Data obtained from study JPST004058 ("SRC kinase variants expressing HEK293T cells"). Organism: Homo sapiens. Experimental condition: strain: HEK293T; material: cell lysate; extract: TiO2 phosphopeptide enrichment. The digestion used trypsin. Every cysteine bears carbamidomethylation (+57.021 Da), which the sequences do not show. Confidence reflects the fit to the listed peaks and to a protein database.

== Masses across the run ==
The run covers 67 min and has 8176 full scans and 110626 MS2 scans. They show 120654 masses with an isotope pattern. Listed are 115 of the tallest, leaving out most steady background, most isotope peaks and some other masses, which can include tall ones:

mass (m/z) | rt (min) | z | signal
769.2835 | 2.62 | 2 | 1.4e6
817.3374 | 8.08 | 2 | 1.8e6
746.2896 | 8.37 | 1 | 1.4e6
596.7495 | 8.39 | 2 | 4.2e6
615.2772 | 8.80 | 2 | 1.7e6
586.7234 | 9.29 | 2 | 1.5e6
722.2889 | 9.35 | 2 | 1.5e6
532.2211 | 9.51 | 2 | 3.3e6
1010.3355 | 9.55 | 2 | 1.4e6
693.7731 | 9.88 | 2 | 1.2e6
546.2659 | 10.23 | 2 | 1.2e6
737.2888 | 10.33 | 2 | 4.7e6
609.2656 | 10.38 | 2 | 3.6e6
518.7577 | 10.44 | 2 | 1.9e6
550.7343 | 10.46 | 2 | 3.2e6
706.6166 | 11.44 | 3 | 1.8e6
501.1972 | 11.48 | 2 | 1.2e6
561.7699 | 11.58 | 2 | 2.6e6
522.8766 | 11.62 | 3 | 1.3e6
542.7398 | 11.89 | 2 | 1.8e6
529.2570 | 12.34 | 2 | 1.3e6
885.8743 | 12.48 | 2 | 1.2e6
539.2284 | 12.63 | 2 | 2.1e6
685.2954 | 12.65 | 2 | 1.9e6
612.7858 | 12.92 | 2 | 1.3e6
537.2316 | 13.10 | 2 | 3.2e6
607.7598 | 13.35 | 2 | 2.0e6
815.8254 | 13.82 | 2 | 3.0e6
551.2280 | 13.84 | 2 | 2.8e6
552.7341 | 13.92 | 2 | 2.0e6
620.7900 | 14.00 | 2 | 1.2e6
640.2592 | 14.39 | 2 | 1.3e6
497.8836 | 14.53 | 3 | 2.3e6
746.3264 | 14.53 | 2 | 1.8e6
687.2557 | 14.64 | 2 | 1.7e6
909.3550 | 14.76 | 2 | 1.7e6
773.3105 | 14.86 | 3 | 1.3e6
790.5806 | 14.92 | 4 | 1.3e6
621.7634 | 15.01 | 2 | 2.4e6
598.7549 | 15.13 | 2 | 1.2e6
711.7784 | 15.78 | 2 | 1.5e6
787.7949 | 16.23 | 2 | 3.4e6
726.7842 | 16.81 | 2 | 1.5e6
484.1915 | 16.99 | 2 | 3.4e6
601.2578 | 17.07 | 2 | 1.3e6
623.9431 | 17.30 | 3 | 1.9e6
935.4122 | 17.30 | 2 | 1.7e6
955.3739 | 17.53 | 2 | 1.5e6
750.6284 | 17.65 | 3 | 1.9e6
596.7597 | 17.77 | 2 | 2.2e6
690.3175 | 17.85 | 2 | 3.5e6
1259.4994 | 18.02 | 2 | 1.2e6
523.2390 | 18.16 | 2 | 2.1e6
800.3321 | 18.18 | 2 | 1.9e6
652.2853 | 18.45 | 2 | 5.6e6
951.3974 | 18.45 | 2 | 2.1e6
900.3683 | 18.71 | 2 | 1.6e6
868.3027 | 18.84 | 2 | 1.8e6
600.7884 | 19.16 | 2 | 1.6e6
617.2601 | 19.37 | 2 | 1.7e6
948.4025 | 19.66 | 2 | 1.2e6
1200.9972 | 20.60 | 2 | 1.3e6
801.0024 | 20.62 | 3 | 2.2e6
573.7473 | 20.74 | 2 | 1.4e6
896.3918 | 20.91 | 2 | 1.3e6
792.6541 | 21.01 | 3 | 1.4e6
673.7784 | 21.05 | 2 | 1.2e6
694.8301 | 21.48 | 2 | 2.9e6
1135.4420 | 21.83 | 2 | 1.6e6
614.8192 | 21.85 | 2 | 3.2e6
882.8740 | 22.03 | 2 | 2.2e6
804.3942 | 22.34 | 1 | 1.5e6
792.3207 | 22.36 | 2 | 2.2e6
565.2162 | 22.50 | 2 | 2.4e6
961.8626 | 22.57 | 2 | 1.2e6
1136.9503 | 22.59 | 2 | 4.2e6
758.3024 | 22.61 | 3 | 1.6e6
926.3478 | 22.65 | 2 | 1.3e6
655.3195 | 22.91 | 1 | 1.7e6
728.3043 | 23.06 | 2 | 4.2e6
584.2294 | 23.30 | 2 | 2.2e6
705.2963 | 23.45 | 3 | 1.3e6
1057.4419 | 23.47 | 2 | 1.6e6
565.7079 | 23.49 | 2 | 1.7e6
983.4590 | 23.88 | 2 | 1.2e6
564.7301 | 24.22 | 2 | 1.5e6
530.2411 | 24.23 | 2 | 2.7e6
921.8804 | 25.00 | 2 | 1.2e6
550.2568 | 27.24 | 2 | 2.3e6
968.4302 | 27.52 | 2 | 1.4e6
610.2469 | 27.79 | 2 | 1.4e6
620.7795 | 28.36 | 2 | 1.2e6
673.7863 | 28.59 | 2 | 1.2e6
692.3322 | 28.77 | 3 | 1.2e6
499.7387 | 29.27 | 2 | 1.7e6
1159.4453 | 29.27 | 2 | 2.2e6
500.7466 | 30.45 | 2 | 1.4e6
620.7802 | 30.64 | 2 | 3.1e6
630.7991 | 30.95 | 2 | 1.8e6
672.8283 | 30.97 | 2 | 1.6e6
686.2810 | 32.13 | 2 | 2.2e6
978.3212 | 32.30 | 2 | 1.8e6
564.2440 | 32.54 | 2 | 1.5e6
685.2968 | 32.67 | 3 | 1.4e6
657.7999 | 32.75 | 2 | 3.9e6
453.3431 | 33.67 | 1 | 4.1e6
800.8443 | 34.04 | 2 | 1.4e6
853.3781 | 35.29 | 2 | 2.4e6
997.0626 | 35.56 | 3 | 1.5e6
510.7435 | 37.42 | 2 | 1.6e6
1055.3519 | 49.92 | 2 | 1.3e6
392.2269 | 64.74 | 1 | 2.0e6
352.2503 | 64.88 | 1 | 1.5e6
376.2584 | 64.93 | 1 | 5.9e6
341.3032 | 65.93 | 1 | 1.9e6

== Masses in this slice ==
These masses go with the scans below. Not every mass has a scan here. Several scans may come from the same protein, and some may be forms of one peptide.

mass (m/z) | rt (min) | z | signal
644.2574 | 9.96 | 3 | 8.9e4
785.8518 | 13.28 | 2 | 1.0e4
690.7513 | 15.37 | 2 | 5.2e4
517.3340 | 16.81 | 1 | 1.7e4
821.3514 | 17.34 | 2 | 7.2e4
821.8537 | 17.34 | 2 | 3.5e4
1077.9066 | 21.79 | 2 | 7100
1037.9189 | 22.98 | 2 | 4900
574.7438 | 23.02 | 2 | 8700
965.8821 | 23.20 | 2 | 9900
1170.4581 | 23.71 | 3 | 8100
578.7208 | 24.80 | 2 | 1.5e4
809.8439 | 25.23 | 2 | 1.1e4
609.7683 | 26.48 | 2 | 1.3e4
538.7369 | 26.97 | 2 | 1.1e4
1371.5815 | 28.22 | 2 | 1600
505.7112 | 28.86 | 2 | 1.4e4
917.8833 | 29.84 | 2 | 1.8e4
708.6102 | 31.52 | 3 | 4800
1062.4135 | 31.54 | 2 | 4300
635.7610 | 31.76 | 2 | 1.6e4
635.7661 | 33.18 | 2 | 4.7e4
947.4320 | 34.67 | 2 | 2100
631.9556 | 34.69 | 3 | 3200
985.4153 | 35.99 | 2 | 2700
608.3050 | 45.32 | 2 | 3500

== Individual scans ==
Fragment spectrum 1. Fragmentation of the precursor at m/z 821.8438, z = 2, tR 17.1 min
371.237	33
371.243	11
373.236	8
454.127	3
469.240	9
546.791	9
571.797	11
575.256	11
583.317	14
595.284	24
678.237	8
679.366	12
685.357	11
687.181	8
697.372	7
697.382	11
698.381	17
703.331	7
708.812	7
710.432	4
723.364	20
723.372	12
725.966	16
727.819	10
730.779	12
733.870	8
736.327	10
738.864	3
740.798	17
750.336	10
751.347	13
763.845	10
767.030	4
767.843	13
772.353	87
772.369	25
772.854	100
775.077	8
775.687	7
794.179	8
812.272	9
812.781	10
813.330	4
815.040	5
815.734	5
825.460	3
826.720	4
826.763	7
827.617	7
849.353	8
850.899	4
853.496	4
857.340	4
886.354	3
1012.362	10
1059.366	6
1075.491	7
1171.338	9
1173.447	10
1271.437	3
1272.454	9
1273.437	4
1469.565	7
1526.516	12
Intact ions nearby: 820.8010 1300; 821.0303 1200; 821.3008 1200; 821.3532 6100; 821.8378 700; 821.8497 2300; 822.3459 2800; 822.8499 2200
Assignment: TANS(+79.97)PGS(+79.97)GARPDPVR picked at isotope +1
Posterior probability: 15%
Not ruled out: T(+79.97)ANSPGS(+79.97)GARPDPVR picked at isotope +1 (10%)
Annotation for the first candidate: {"772.854": "precursor-H3PO4^2+ iso1", "772.353": "precursor-H3PO4^2+", "583.317": "y(5)", "371.243": "y(3)", "1173.447": "b(12)-H3PO4", "469.240": "y(4)-NH3", "1469.565": "y(13)", "1059.366": "b(10)", "454.127": "b(4)", "1271.437": "b(12)"}

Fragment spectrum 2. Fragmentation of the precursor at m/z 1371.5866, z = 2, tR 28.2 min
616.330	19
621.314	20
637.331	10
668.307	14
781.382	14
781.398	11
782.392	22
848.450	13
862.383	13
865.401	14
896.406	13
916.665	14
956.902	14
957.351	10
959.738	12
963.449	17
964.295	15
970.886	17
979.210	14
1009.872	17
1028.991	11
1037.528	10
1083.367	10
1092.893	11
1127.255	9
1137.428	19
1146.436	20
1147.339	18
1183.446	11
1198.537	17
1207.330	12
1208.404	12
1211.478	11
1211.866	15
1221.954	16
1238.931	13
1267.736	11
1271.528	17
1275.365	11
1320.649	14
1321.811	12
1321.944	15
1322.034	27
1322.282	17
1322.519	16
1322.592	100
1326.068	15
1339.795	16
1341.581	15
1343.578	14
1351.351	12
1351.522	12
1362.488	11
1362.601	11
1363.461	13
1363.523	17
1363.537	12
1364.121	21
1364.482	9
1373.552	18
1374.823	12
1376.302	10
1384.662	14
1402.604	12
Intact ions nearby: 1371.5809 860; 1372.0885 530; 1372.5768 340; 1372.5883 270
Assignment: HIKEEPLS(+79.97)EEEPCTSTAIAS(+79.97)PEK
Posterior probability: 35%
Not ruled out: HIKEEPLS(+79.97)EEEPCTS(+79.97)TAIASPEK (5%)
Annotation for the first candidate: {"1322.592": "precursor-H3PO4^2+", "1341.581": "y(12)", "896.406": "y(8)", "1362.601": "precursor-H2O^2+", "637.331": "b(5)"}

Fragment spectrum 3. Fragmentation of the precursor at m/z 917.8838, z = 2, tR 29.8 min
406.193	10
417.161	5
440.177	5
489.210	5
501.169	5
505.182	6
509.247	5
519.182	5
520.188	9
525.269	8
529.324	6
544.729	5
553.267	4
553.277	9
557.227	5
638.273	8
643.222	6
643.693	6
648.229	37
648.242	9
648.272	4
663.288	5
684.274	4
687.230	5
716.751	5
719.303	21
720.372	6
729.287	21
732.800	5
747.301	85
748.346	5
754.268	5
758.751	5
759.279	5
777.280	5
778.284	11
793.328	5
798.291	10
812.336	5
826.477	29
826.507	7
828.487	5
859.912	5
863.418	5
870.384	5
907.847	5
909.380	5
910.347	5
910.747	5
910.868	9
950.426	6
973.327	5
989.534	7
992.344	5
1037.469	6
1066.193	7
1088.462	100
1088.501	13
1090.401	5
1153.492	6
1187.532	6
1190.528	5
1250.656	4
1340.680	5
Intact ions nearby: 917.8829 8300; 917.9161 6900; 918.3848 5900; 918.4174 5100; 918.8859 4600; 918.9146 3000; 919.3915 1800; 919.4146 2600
Assignment: YDAFGEDSSSAMGVENR
Posterior probability: 60%
Not ruled out: nothing close
Annotation: {"798.291": "b(7)", "950.426": "y(9)", "1037.469": "y(10)", "863.418": "y(8)", "909.380": "precursor-NH3^2+"}

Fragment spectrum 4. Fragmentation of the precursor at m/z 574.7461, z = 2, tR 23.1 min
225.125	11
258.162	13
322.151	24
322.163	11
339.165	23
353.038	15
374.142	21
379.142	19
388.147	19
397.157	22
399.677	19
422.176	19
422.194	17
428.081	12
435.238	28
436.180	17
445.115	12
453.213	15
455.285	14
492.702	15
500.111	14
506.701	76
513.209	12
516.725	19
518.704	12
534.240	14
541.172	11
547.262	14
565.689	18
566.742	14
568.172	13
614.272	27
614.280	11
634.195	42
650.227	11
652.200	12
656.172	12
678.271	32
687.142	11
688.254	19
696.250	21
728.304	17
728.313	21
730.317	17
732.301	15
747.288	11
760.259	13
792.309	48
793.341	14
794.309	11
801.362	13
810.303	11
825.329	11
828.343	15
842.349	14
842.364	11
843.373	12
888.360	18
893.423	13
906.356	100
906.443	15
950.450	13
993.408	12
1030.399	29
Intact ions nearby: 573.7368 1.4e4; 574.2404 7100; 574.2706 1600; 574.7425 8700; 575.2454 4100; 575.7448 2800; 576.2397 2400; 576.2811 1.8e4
Assignment: ELNNY(+79.97)IM(+15.99)R
Posterior probability: 99%
Not ruled out: nothing close
Annotation: {"906.356": "y(6)", "792.309": "y(5)", "678.271": "y(4)", "435.238": "y(3)", "614.272": "y(4)-CH4SO", "322.151": "y(2)", "339.165": "b(3)-H2O", "696.250": "b(5)-H2O", "728.313": "y(5)-CH4SO", "388.147": "y(5)-NH3^2+", "453.213": "b(4)-H2O", "225.125": "b(2)-H2O", "810.303": "b(6)-NH3"}

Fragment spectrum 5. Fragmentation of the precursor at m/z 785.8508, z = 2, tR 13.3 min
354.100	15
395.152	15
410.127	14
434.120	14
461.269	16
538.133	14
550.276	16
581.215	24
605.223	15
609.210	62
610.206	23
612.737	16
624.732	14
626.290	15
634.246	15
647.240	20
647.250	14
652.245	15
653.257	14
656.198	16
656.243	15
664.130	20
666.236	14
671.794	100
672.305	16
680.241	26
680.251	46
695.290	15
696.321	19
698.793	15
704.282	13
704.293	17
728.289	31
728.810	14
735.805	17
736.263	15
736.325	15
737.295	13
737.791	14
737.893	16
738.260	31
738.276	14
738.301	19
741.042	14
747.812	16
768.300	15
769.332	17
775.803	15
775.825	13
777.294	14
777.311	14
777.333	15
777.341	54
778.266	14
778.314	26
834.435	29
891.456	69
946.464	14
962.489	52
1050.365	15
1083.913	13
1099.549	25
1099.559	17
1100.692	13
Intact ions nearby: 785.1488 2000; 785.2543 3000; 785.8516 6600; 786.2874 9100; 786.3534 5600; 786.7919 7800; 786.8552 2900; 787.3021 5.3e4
Assignment: VEY(+79.97)HAGGSTQNSIK
Posterior probability: 99%
Not ruled out: nothing close
Annotation: {"671.794": "y(12)^2+", "891.456": "y(9)", "609.210": "b(4)", "962.489": "y(10)", "834.435": "y(8)", "680.241": "b(5)", "1099.549": "y(11)", "581.215": "a(4)", "550.276": "y(11)^2+", "612.737": "b(11)^2+", "461.269": "y(4)", "777.333": "precursor-NH3^2+", "736.325": "y(13)^2+", "652.245": "a(5)", "656.243": "b(12)^2+", "647.250": "b(12)-H2O^2+", "704.282": "b(13)-NH3^2+"}

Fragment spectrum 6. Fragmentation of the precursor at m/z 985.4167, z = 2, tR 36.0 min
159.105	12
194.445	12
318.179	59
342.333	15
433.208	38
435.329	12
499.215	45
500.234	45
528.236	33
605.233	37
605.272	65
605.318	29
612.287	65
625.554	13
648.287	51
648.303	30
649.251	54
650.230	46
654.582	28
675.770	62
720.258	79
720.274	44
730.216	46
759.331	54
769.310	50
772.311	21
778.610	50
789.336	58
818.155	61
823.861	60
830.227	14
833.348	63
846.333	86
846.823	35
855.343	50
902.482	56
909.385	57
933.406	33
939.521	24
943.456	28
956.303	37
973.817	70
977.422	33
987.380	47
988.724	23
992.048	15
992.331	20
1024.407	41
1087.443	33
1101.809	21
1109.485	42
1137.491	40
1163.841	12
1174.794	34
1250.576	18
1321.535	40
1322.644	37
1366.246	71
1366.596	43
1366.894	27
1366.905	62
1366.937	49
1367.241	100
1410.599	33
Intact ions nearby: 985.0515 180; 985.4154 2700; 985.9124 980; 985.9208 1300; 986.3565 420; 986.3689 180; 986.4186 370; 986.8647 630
Assignment: FIGDQSCTDILDTY(+79.97)NK
Posterior probability: 99%
Not ruled out: nothing close
Annotation: {"846.333": "y(14)-H2O^2+", "720.258": "y(5)", "833.348": "y(6)", "318.179": "b(3)", "909.385": "b(8)", "855.343": "y(14)^2+", "769.310": "y(12)^2+", "1024.407": "b(9)", "1137.491": "b(10)", "433.208": "b(4)", "605.233": "y(4)", "846.823": "y(14)-NH3^2+", "648.303": "b(6)", "1250.576": "b(11)"}

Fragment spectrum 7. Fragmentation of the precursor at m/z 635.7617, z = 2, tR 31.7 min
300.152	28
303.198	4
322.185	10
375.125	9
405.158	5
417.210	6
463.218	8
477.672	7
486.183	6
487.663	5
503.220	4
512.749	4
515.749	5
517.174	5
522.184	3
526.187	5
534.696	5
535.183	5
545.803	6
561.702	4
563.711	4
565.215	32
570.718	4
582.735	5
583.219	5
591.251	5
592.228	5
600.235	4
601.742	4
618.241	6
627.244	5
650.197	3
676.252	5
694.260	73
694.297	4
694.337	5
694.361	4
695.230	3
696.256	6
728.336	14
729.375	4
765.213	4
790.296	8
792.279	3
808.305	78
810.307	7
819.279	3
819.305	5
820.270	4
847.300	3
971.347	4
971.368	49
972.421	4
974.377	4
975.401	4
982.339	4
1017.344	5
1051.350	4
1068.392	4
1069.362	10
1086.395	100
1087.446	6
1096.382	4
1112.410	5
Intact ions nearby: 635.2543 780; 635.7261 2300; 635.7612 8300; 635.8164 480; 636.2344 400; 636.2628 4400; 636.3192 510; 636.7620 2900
Assignment: ALDYNEY(+79.97)FR
Posterior probability: 99%
Not ruled out: nothing close
Annotation: {"1086.395": "y(7)", "808.305": "y(5)", "694.260": "y(4)", "971.368": "y(6)", "565.215": "y(3)", "300.152": "b(3)", "322.185": "y(2)", "1069.362": "y(7)-NH3", "463.218": "b(4)", "790.296": "y(5)-H2O", "477.672": "y(6)-NH3^2+", "486.183": "y(6)^2+", "676.252": "y(4)-H2O", "534.696": "y(7)-H2O^2+", "627.244": "precursor-NH3^2+", "535.183": "y(7)-NH3^2+", "600.235": "y(8)^2+", "1068.392": "y(7)-H2O", "1096.382": "b(8)", "522.184": "internal-DYNE"}

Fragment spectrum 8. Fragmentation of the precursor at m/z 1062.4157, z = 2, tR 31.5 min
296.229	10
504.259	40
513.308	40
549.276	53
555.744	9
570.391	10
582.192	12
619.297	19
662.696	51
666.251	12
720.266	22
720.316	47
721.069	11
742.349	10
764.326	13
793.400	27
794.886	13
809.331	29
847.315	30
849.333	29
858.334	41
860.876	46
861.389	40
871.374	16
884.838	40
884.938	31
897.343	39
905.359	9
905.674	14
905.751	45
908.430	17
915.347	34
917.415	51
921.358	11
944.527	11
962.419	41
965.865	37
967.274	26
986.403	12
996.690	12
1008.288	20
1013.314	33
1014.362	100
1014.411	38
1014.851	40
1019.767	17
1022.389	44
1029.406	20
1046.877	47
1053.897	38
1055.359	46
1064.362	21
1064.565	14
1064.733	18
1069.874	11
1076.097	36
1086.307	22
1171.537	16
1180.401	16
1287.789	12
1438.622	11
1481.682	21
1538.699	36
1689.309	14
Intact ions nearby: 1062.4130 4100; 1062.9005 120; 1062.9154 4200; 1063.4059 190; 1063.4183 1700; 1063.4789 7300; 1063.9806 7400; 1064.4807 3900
Assignment: FFDANY(+79.97)DGKDY(+79.97)DPVAAR
Posterior probability: 90%
Not ruled out: nothing close
Annotation: {"1053.897": "precursor-NH3^2+", "915.347": "y(15)^2+", "871.374": "y(7)", "986.403": "y(8)"}

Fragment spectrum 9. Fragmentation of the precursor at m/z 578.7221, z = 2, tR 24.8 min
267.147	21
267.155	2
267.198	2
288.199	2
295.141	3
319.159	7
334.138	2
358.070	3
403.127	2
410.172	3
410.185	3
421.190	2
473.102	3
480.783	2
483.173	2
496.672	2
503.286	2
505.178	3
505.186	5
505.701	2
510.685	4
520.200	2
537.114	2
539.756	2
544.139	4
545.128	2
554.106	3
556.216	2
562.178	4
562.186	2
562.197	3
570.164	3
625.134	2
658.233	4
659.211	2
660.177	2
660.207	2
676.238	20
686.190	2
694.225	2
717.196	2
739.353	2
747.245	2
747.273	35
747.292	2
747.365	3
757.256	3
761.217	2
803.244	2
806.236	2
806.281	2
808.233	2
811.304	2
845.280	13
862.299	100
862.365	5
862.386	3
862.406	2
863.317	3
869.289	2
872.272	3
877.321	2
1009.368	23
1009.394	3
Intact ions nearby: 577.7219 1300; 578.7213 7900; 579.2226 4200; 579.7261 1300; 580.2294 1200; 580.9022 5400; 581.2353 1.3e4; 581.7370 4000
Assignment: FFDANY(+79.97)DGK
Posterior probability: 99%
Not ruled out: nothing close
Annotation: {"862.299": "y(7)", "747.273": "y(6)", "1009.368": "y(8)", "267.147": "a(2)", "676.238": "y(5)", "845.280": "y(7)-NH3", "319.159": "y(3)", "505.186": "y(8)^2+", "658.233": "y(5)-H2O", "410.172": "b(3)", "295.141": "b(2)", "334.138": "internal-FDA", "562.186": "y(4)", "496.672": "y(8)-NH3^2+", "659.211": "y(5)-NH3"}

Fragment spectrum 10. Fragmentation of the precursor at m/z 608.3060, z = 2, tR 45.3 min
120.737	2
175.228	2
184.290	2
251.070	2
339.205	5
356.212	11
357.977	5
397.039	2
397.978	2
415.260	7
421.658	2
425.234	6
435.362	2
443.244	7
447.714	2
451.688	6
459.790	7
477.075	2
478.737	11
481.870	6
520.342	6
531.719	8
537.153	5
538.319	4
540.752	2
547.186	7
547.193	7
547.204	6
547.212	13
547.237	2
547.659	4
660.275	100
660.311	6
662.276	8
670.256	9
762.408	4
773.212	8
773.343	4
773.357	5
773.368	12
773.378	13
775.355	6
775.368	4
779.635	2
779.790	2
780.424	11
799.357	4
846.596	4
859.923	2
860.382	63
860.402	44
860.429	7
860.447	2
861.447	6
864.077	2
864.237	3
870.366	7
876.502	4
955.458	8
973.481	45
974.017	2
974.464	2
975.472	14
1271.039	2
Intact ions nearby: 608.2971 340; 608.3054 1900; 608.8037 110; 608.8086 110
Assignment: ELLSLIY(+79.97)ER
Posterior probability: 99%
Not ruled out: nothing close
Annotation: {"660.275": "y(4)", "860.382": "y(6)", "973.481": "y(7)", "478.737": "y(7)-NH3^2+", "356.212": "b(3)", "955.458": "y(7)-H2O", "443.244": "b(4)", "547.193": "y(3)", "425.234": "b(4)-H2O", "773.357": "y(5)", "538.319": "b(5)-H2O"}

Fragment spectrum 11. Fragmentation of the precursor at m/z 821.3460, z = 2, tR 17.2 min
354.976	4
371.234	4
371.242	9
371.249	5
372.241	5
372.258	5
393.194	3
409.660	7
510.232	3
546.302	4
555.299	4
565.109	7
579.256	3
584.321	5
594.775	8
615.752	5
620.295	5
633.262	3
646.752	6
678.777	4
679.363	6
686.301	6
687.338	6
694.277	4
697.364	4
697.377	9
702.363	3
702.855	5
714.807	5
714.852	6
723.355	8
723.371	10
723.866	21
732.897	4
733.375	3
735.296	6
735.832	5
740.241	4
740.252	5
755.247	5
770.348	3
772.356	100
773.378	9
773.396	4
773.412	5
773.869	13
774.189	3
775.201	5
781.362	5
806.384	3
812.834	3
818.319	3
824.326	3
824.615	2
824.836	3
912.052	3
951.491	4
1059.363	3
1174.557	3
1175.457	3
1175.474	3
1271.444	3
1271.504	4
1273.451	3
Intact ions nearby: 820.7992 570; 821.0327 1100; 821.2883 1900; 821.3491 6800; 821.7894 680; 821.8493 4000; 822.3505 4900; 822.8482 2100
Assignment: TANS(+79.97)PGS(+79.97)GARPDPVR
Posterior probability: 85%
Not ruled out: nothing close
Annotation: {"772.356": "precursor-H3PO4^2+", "371.242": "y(3)", "594.775": "y(11)^2+", "686.301": "y(13)-H3PO4^2+", "735.296": "y(13)^2+", "775.201": "b(7)", "1059.363": "b(10)", "1271.444": "b(12)", "510.232": "b(6)-H3PO4", "812.834": "precursor-NH3^2+"}

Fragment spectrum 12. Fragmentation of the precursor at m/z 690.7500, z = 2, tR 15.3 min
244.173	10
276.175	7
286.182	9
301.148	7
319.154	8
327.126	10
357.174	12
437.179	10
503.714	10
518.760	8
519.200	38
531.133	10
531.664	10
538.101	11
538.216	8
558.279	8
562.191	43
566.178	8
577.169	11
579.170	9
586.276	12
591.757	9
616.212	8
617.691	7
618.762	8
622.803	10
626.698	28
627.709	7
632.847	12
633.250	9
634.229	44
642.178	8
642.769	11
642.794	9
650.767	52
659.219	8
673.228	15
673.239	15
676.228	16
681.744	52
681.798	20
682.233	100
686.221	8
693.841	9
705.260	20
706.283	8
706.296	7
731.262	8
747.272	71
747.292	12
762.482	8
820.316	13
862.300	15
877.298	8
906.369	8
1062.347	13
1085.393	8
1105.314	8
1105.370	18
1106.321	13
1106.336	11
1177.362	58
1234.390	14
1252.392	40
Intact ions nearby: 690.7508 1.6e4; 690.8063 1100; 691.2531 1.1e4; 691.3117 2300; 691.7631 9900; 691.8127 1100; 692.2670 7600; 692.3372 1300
Assignment: KFY(+79.97)DANY(+79.97)DGK
Posterior probability: 99%
Not ruled out: nothing close
Annotation: {"682.233": "precursor-NH3^2+", "747.272": "y(6)", "1177.362": "b(8)", "681.744": "precursor-H2O^2+", "634.229": "b(4)", "562.191": "y(4)", "1252.392": "y(9)", "519.200": "b(3)", "626.698": "y(9)^2+", "705.260": "b(5)", "676.228": "y(5)", "862.300": "y(7)", "1234.390": "b(9)", "1062.347": "b(7)", "577.169": "internal-FY(+79.97)DA", "531.664": "b(7)^2+", "659.219": "y(5)-NH3", "1105.314": "y(8)", "616.212": "b(4)-H2O", "276.175": "b(2)", "301.148": "y(3)-H2O", "617.691": "b(9)^2+"}

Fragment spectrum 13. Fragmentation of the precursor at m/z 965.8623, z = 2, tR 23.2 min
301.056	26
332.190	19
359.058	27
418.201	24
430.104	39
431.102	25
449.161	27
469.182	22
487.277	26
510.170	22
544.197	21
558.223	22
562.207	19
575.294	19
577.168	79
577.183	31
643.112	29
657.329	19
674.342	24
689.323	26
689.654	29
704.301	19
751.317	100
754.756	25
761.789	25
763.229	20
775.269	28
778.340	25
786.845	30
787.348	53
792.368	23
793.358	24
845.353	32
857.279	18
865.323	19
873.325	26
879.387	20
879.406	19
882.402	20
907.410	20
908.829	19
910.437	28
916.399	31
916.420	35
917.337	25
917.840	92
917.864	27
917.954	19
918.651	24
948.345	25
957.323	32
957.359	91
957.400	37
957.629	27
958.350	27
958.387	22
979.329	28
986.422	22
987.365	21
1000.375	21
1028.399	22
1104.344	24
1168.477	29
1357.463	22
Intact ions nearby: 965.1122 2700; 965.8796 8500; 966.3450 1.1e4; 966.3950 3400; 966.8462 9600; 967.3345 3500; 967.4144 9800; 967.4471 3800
Assignment: Y(+79.97)DAFGEDSSSAM(+15.99)GVENR
Posterior probability: 90%
Not ruled out: nothing close
Annotation: {"751.317": "y(14)^2+", "957.359": "precursor-NH3^2+", "577.168": "b(4)", "787.348": "y(15)^2+ iso1", "430.104": "b(3)", "786.845": "y(15)^2+", "1168.477": "y(11)", "359.058": "b(2)", "418.201": "y(3)", "792.368": "y(7)", "763.229": "b(6)", "879.406": "y(8)", "657.329": "y(6)-CH4SO", "704.301": "y(6)-NH3"}

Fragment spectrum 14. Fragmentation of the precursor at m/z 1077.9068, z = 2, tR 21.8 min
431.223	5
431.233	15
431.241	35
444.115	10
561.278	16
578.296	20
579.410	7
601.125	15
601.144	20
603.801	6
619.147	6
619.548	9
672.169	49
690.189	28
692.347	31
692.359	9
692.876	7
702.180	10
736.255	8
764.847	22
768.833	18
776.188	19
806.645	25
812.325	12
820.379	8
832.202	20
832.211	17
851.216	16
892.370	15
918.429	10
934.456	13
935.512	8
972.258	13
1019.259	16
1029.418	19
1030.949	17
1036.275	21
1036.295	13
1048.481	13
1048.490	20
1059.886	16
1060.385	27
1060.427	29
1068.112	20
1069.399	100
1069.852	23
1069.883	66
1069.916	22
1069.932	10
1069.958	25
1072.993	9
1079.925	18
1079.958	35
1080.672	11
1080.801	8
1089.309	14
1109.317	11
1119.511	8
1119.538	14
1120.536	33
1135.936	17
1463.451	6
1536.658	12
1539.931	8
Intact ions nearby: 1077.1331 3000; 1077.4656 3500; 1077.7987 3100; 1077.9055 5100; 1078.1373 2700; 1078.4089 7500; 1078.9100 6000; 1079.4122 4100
Assignment: EY(+79.97)MDACGEANNQNFQQR
Posterior probability: 99%
Not ruled out: nothing close
Annotation: {"1069.399": "precursor-NH3^2+", "672.169": "b(5)-H2O", "692.347": "y(5)", "690.189": "b(5)", "1036.275": "b(8)", "578.296": "y(4)", "601.144": "b(4)-H2O", "832.202": "b(6)-H2O", "1048.490": "y(8)", "768.833": "y(13)^2+", "561.278": "y(4)-NH3", "431.233": "y(3)", "1119.538": "y(9)", "1089.309": "b(9)-H2O", "934.456": "y(7)", "1536.658": "y(13)", "619.147": "b(4)", "1463.451": "b(12)"}

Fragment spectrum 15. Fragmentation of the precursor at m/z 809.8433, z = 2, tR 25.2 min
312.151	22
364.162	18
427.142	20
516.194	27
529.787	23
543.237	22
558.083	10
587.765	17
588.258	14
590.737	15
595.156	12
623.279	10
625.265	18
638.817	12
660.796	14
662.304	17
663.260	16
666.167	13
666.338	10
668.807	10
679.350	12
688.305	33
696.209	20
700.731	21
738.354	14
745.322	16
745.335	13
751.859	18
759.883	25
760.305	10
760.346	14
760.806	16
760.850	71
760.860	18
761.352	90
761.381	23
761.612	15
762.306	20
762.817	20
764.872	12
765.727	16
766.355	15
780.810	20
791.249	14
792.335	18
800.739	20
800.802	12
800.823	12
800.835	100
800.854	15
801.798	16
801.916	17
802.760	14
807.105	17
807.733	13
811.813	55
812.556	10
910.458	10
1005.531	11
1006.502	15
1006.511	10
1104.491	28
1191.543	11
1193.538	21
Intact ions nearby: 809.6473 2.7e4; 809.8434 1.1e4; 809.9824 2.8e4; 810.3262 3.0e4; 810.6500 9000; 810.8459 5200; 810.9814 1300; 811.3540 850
Assignment: EDAEAPGIRDHES(+79.97)L
Posterior probability: 99%
Not ruled out: nothing close
Annotation: {"800.835": "precursor-H2O^2+", "761.352": "precursor-H3PO4^2+ iso1", "760.850": "precursor-H3PO4^2+", "516.194": "b(5)", "587.765": "y(10)^2+", "745.322": "y(13)^2+", "660.796": "b(12)^2+", "738.354": "y(6)-H3PO4", "638.817": "y(12)-H3PO4^2+", "1191.543": "b(11)"}

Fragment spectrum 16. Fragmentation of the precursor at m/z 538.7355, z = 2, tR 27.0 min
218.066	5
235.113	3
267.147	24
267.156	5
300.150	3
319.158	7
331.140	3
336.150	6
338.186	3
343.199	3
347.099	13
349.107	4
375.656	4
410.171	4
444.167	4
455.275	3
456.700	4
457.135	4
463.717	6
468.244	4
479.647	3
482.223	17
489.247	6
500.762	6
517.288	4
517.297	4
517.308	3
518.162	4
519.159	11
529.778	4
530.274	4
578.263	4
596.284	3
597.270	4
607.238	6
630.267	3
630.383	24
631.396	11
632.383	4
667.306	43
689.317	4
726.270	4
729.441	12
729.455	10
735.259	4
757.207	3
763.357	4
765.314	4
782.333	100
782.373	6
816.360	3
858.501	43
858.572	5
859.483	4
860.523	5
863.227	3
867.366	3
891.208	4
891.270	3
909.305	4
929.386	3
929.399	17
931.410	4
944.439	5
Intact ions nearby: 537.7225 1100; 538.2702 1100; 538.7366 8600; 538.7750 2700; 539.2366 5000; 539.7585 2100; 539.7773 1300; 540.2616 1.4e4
Compared with scan 9, this peptide measures about 79.97 Da lighter. Shared peaks include that scan's b(3) and y(3). Shifted by that mass: that scan's y(4) to 482.223, y(6) to 667.306, y(7) to 782.333, y(8) to 929.399.
Assignment: FFDANYDGK
Posterior probability: 99%
Not ruled out: nothing close
Annotation: {"782.333": "y(7)", "667.306": "y(6)", "267.147": "a(2)", "482.223": "y(4)", "929.399": "y(8)", "319.158": "y(3)", "410.171": "b(3)", "578.263": "y(5)-H2O", "765.314": "y(7)-NH3"}

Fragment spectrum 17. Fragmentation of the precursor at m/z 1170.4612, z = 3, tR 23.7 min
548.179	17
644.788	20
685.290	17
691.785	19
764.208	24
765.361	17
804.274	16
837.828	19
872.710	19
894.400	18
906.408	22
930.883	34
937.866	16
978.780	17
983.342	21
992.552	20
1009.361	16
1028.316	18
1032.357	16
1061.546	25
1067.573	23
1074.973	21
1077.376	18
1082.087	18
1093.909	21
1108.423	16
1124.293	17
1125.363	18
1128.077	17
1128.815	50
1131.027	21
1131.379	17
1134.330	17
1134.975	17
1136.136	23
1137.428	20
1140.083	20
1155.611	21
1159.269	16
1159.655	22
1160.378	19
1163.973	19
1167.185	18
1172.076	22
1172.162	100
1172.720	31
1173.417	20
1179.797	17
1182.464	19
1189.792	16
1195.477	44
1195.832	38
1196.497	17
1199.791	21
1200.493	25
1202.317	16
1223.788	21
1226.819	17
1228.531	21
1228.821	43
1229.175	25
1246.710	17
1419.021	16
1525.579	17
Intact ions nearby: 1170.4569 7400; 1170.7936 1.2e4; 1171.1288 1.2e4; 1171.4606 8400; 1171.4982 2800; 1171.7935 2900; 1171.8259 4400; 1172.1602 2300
Assignment: AAEAHVDAHY(+79.97)Y(+79.97)EQNEQPTGTCAACITGDNR
Posterior probability: 20%
Not ruled out: AAEAHVDAHYY(+79.97)EQNEQPTGT(+79.97)CAACITGDNR (10%); AAEAHVDAHY(+79.97)YEQNEQPTGT(+79.97)CAACITGDNR (10%); AAEAHVDAHYY(+79.97)EQNEQPT(+79.97)GTCAACITGDNR (5%)
Annotation for the first candidate: {"906.408": "y(8)", "765.361": "b(8)"}

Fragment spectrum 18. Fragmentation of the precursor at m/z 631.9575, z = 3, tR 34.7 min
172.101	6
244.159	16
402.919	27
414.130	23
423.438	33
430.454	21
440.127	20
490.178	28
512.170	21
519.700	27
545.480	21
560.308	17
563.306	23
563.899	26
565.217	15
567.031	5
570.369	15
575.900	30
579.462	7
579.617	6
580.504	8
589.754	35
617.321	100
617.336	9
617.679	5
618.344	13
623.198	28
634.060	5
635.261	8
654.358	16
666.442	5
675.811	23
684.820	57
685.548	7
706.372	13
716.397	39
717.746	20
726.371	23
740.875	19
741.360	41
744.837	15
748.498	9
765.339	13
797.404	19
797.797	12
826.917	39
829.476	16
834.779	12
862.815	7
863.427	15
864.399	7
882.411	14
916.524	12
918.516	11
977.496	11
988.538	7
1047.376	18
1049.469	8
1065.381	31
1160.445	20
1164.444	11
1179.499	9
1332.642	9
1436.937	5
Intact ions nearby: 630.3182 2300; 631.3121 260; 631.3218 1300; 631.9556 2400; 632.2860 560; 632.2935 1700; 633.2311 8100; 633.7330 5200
Assignment: Y(+79.97)GLIY(+79.97)HASLVGQTSPK
Posterior probability: 90%
Not ruled out: nothing close
Annotation: {"617.321": "y(6)", "716.397": "y(7)", "1065.381": "b(8)", "675.811": "y(12)-NH3^2+", "1160.445": "b(9)-H2O", "740.875": "y(13)^2+", "797.404": "y(14)^2+", "1047.376": "b(8)-H2O", "560.308": "y(5)", "829.476": "y(8)", "565.217": "internal-IY(+79.97)HA", "916.524": "y(9)"}

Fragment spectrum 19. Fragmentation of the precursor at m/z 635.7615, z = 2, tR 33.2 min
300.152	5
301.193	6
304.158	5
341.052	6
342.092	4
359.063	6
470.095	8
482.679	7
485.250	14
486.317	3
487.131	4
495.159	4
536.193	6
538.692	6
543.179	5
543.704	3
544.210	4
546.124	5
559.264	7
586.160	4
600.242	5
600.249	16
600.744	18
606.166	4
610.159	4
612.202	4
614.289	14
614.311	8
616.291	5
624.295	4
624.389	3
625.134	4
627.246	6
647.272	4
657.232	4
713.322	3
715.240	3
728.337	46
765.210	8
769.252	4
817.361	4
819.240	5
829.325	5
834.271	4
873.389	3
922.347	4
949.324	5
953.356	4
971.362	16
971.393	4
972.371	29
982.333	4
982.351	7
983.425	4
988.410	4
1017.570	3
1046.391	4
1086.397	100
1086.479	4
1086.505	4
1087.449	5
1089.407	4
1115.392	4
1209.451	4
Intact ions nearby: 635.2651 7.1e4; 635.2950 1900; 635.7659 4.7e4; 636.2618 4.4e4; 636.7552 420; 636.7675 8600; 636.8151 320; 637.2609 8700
Same precursor as scan 7. A modification may sit on another residue here, which would move the fragments between the two sites. Recurring here: that scan's b(3), y(6), y(7) and y(8)^2+.
Assignment: ALDY(+79.97)NEYFR
Posterior probability: 99%
Not ruled out: nothing close
Annotation: {"1086.397": "y(7)", "728.337": "y(5)", "971.362": "y(6)", "485.250": "y(3)", "614.289": "y(4)", "359.063": "internal-DY(+79.97)", "627.246": "precursor-NH3^2+", "949.324": "b(7)", "543.179": "b(4)", "300.152": "b(3)", "600.242": "y(8)^2+", "544.210": "y(7)^2+ iso1", "769.252": "b(6)-NH3", "657.232": "b(5)", "953.356": "y(6)-H2O", "543.704": "y(7)^2+"}

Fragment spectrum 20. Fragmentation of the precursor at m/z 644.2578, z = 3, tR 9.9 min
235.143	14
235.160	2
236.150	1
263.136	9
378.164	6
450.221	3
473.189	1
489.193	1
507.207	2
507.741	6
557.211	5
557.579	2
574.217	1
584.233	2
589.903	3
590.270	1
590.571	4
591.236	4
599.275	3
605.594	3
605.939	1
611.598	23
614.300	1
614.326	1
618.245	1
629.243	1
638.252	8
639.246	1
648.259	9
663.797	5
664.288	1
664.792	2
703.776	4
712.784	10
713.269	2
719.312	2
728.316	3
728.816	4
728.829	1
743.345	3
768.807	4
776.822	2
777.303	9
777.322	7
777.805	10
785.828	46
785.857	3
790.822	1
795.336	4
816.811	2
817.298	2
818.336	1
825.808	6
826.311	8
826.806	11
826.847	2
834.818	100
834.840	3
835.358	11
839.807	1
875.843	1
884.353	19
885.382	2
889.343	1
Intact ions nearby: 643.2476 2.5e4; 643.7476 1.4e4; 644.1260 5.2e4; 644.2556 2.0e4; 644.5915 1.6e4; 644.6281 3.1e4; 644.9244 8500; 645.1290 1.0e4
Assignment: YVDT(+79.97)YKY(+79.97)LEEEYR
Posterior probability: 30%
Not ruled out: YVDT(+79.97)YKYLEEEY(+79.97)R (15%); YVDTYKY(+79.97)LEEEY(+79.97)R (15%); YVDT(+79.97)Y(+79.97)KYLEEEYR (10%)
Annotation for the first candidate: {"834.818": "y(11)^2+", "785.828": "y(11)-H3PO4^2+", "611.598": "precursor-H3PO4^3+", "884.353": "y(12)^2+", "235.143": "a(2)", "835.358": "y(12)-H3PO4^2+", "826.806": "y(11)-NH3^2+ iso1", "777.805": "y(10)^2+ iso1", "777.303": "y(10)^2+", "263.136": "b(2)", "638.252": "precursor-H2O^3+", "826.311": "y(11)-NH3^2+", "378.164": "b(3)", "825.808": "y(11)-H2O^2+", "728.816": "y(10)-H3PO4^2+ iso1", "728.316": "y(10)-H3PO4^2+", "589.903": "y(12)^3+", "875.843": "y(12)-NH3^2+"}

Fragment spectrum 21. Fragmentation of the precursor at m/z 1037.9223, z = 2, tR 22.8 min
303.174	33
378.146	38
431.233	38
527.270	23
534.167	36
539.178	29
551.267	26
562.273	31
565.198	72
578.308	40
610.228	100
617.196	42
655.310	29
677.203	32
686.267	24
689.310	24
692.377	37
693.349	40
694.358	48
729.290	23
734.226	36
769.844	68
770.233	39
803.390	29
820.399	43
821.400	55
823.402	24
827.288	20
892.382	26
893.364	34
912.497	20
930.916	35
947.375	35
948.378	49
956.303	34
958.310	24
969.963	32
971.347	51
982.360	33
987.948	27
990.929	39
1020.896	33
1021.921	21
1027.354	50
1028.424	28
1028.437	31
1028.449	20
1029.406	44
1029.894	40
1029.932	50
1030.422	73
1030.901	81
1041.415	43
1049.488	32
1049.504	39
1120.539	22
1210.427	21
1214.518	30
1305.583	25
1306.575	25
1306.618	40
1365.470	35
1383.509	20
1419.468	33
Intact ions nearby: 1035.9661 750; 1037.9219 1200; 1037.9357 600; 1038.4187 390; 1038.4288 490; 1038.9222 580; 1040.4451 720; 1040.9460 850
Compared with scan 14, this peptide measures about 79.97 Da lighter. Recurring here: scan 14's y(3) and y(4). Moved by the same mass: scan 14's b(4) to 539.178, b(5) to 610.228, b(8) to 956.303, b(12) to 1383.509.
Assignment: EYMDACGEANNQNFQQR
Posterior probability: 99%
Not ruled out: nothing close
Annotation: {"610.228": "b(5)", "1027.354": "b(9)", "1029.406": "precursor-NH3^2+", "820.399": "y(6)", "578.308": "y(4)", "770.233": "b(6)", "431.233": "y(3)", "1365.470": "b(12)-H2O", "956.303": "b(8)", "303.174": "y(2)", "539.178": "b(4)", "803.390": "y(6)-NH3", "1306.575": "y(11) iso1", "1305.583": "y(11)", "1383.509": "b(12)"}

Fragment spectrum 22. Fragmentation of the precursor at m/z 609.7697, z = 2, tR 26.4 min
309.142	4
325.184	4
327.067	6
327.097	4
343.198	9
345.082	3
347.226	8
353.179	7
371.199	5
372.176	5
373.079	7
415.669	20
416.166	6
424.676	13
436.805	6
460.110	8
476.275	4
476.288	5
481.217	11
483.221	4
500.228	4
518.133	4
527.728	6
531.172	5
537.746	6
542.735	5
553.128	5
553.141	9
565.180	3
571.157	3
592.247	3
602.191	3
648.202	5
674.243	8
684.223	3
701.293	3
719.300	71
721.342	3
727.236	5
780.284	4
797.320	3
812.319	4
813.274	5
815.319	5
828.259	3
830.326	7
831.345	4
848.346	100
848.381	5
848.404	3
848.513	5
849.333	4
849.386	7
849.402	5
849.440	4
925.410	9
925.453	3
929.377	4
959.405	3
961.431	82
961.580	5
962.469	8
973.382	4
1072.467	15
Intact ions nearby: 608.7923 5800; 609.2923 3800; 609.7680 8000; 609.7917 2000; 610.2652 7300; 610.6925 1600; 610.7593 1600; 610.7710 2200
Assignment: GAELEY(+79.97)ESLK
Posterior probability: 99%
Not ruled out: nothing close
Annotation: {"848.346": "y(6)", "961.431": "y(7)", "719.300": "y(5)", "415.669": "y(6)-H2O^2+", "1072.467": "y(8)-H2O", "424.676": "y(6)^2+", "481.217": "y(7)^2+", "343.198": "a(4)", "347.226": "y(3)", "460.110": "internal-Y(+79.97)ES", "830.326": "y(6)-H2O", "373.079": "internal-EY(+79.97)", "353.179": "b(4)-H2O", "416.166": "y(6)-NH3^2+", "371.199": "b(4)", "372.176": "internal-ELE", "476.275": "y(4)", "500.228": "b(5)", "701.293": "y(5)-H2O"}

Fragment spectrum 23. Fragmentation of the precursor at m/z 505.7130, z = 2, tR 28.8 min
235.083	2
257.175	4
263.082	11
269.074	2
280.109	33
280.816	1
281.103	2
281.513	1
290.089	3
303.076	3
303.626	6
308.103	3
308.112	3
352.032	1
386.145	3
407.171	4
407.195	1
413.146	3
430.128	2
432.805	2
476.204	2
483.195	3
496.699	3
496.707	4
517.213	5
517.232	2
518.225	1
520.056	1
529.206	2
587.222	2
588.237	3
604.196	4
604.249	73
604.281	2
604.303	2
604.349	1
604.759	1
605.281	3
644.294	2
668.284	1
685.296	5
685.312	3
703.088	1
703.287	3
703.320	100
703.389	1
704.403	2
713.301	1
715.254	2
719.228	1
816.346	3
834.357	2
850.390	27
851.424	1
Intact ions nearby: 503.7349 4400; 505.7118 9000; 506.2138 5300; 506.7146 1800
Assignment: CFVSY(+79.97)VR
Posterior probability: 99%
Not ruled out: nothing close
Annotation: {"703.320": "y(5)", "604.249": "y(4)", "280.109": "a(2)", "850.390": "y(6)", "517.213": "y(3)", "496.707": "precursor-H2O^2+", "407.171": "b(3)", "685.312": "y(5)-H2O", "308.103": "b(2)", "476.204": "b(4)-H2O", "529.206": "internal-VSY(+79.97)V", "587.222": "y(4)-NH3", "719.228": "b(5)-H2O"}

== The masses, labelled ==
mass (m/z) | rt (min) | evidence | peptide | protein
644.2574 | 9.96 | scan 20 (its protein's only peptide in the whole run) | YVDT(+79.97)YKY(+79.97)LEEEYR (only a guess) | LYST, if the peptide is right (rests on one peptide)
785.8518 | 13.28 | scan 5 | VEY(+79.97)HAGGSTQNSIK | ADK
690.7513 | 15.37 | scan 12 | KFY(+79.97)DANY(+79.97)DGK | MAPRE2
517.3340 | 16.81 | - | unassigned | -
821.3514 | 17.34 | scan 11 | TANS(+79.97)PGS(+79.97)GARPDPVR | DDX10
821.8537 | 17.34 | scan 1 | TANS(+79.97)PGS(+79.97)GARPDPVR picked at isotope +1 (only a guess) | DDX10, if the peptide is right
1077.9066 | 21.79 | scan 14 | EY(+79.97)MDACGEANNQNFQQR | ZCCHC8
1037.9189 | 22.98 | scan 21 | EYMDACGEANNQNFQQR | ZCCHC8
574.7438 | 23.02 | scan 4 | ELNNY(+79.97)IM(+15.99)R | NOP58
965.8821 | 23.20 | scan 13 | Y(+79.97)DAFGEDSSSAM(+15.99)GVENR | NOP58
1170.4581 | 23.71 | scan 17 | AAEAHVDAHY(+79.97)Y(+79.97)EQNEQPTGTCAACITGDNR (only a guess) | ADK, if the peptide is right
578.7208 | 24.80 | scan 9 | FFDANY(+79.97)DGK | MAPRE1 (or a close relative)
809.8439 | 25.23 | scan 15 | EDAEAPGIRDHES(+79.97)L | HDGF
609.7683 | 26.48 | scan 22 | GAELEY(+79.97)ESLK | MYO5A
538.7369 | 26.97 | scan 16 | FFDANYDGK | MAPRE1 (or a close relative)
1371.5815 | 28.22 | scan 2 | HIKEEPLS(+79.97)EEEPCTSTAIAS(+79.97)PEK (only a guess) | NOP58, if the peptide is right
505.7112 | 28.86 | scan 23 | CFVSY(+79.97)VR | DDX10
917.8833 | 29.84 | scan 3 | YDAFGEDSSSAMGVENR (uncertain) | NOP58, if the peptide is right
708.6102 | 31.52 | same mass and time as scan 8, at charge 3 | FFDANY(+79.97)DGKDY(+79.97)DPVAAR | MAPRE1
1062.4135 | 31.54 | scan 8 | FFDANY(+79.97)DGKDY(+79.97)DPVAAR | MAPRE1
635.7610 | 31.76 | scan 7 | ALDYNEY(+79.97)FR | HPRT1 (or a close relative)
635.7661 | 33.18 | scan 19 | ALDY(+79.97)NEYFR | HPRT1 (or a close relative)
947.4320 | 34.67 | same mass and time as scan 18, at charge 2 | Y(+79.97)GLIY(+79.97)HASLVGQTSPK | NOP58
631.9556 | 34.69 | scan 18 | Y(+79.97)GLIY(+79.97)HASLVGQTSPK | NOP58
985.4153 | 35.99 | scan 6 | FIGDQSCTDILDTY(+79.97)NK | BRWD3
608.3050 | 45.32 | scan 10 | ELLSLIY(+79.97)ER | BRWD3

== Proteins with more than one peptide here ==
- Scans 4, 13 and 18: 3 peptides of Nucleolar protein 58 (NOP58, Q9Y2X3). These scans cover residues 175-182, 338-353 and 372-388 of its 529 residues. Scans 2 and 3 may belong here too.
- Scans 6 and 10: 2 peptides of Bromodomain and WD repeat-containing protein 3 (BRWD3, Q6RI45). These scans cover residues 1241-1256 and 1311-1319 of its 1802 residues.
- Scans 8, 9 and 16: 2 peptides of Microtubule-associated protein RP/EB family member 1 (MAPRE1, Q15691). These scans cover residues 114-130 of its 268 residues. 1 of the peptides could also come from a close relative.
- Scans 11 and 23: 2 peptides of Probable ATP-dependent RNA helicase DDX10 (DDX10, Q13206). These scans cover residues 4-18 and 471-477 of its 875 residues. Scan 1 may belong here too.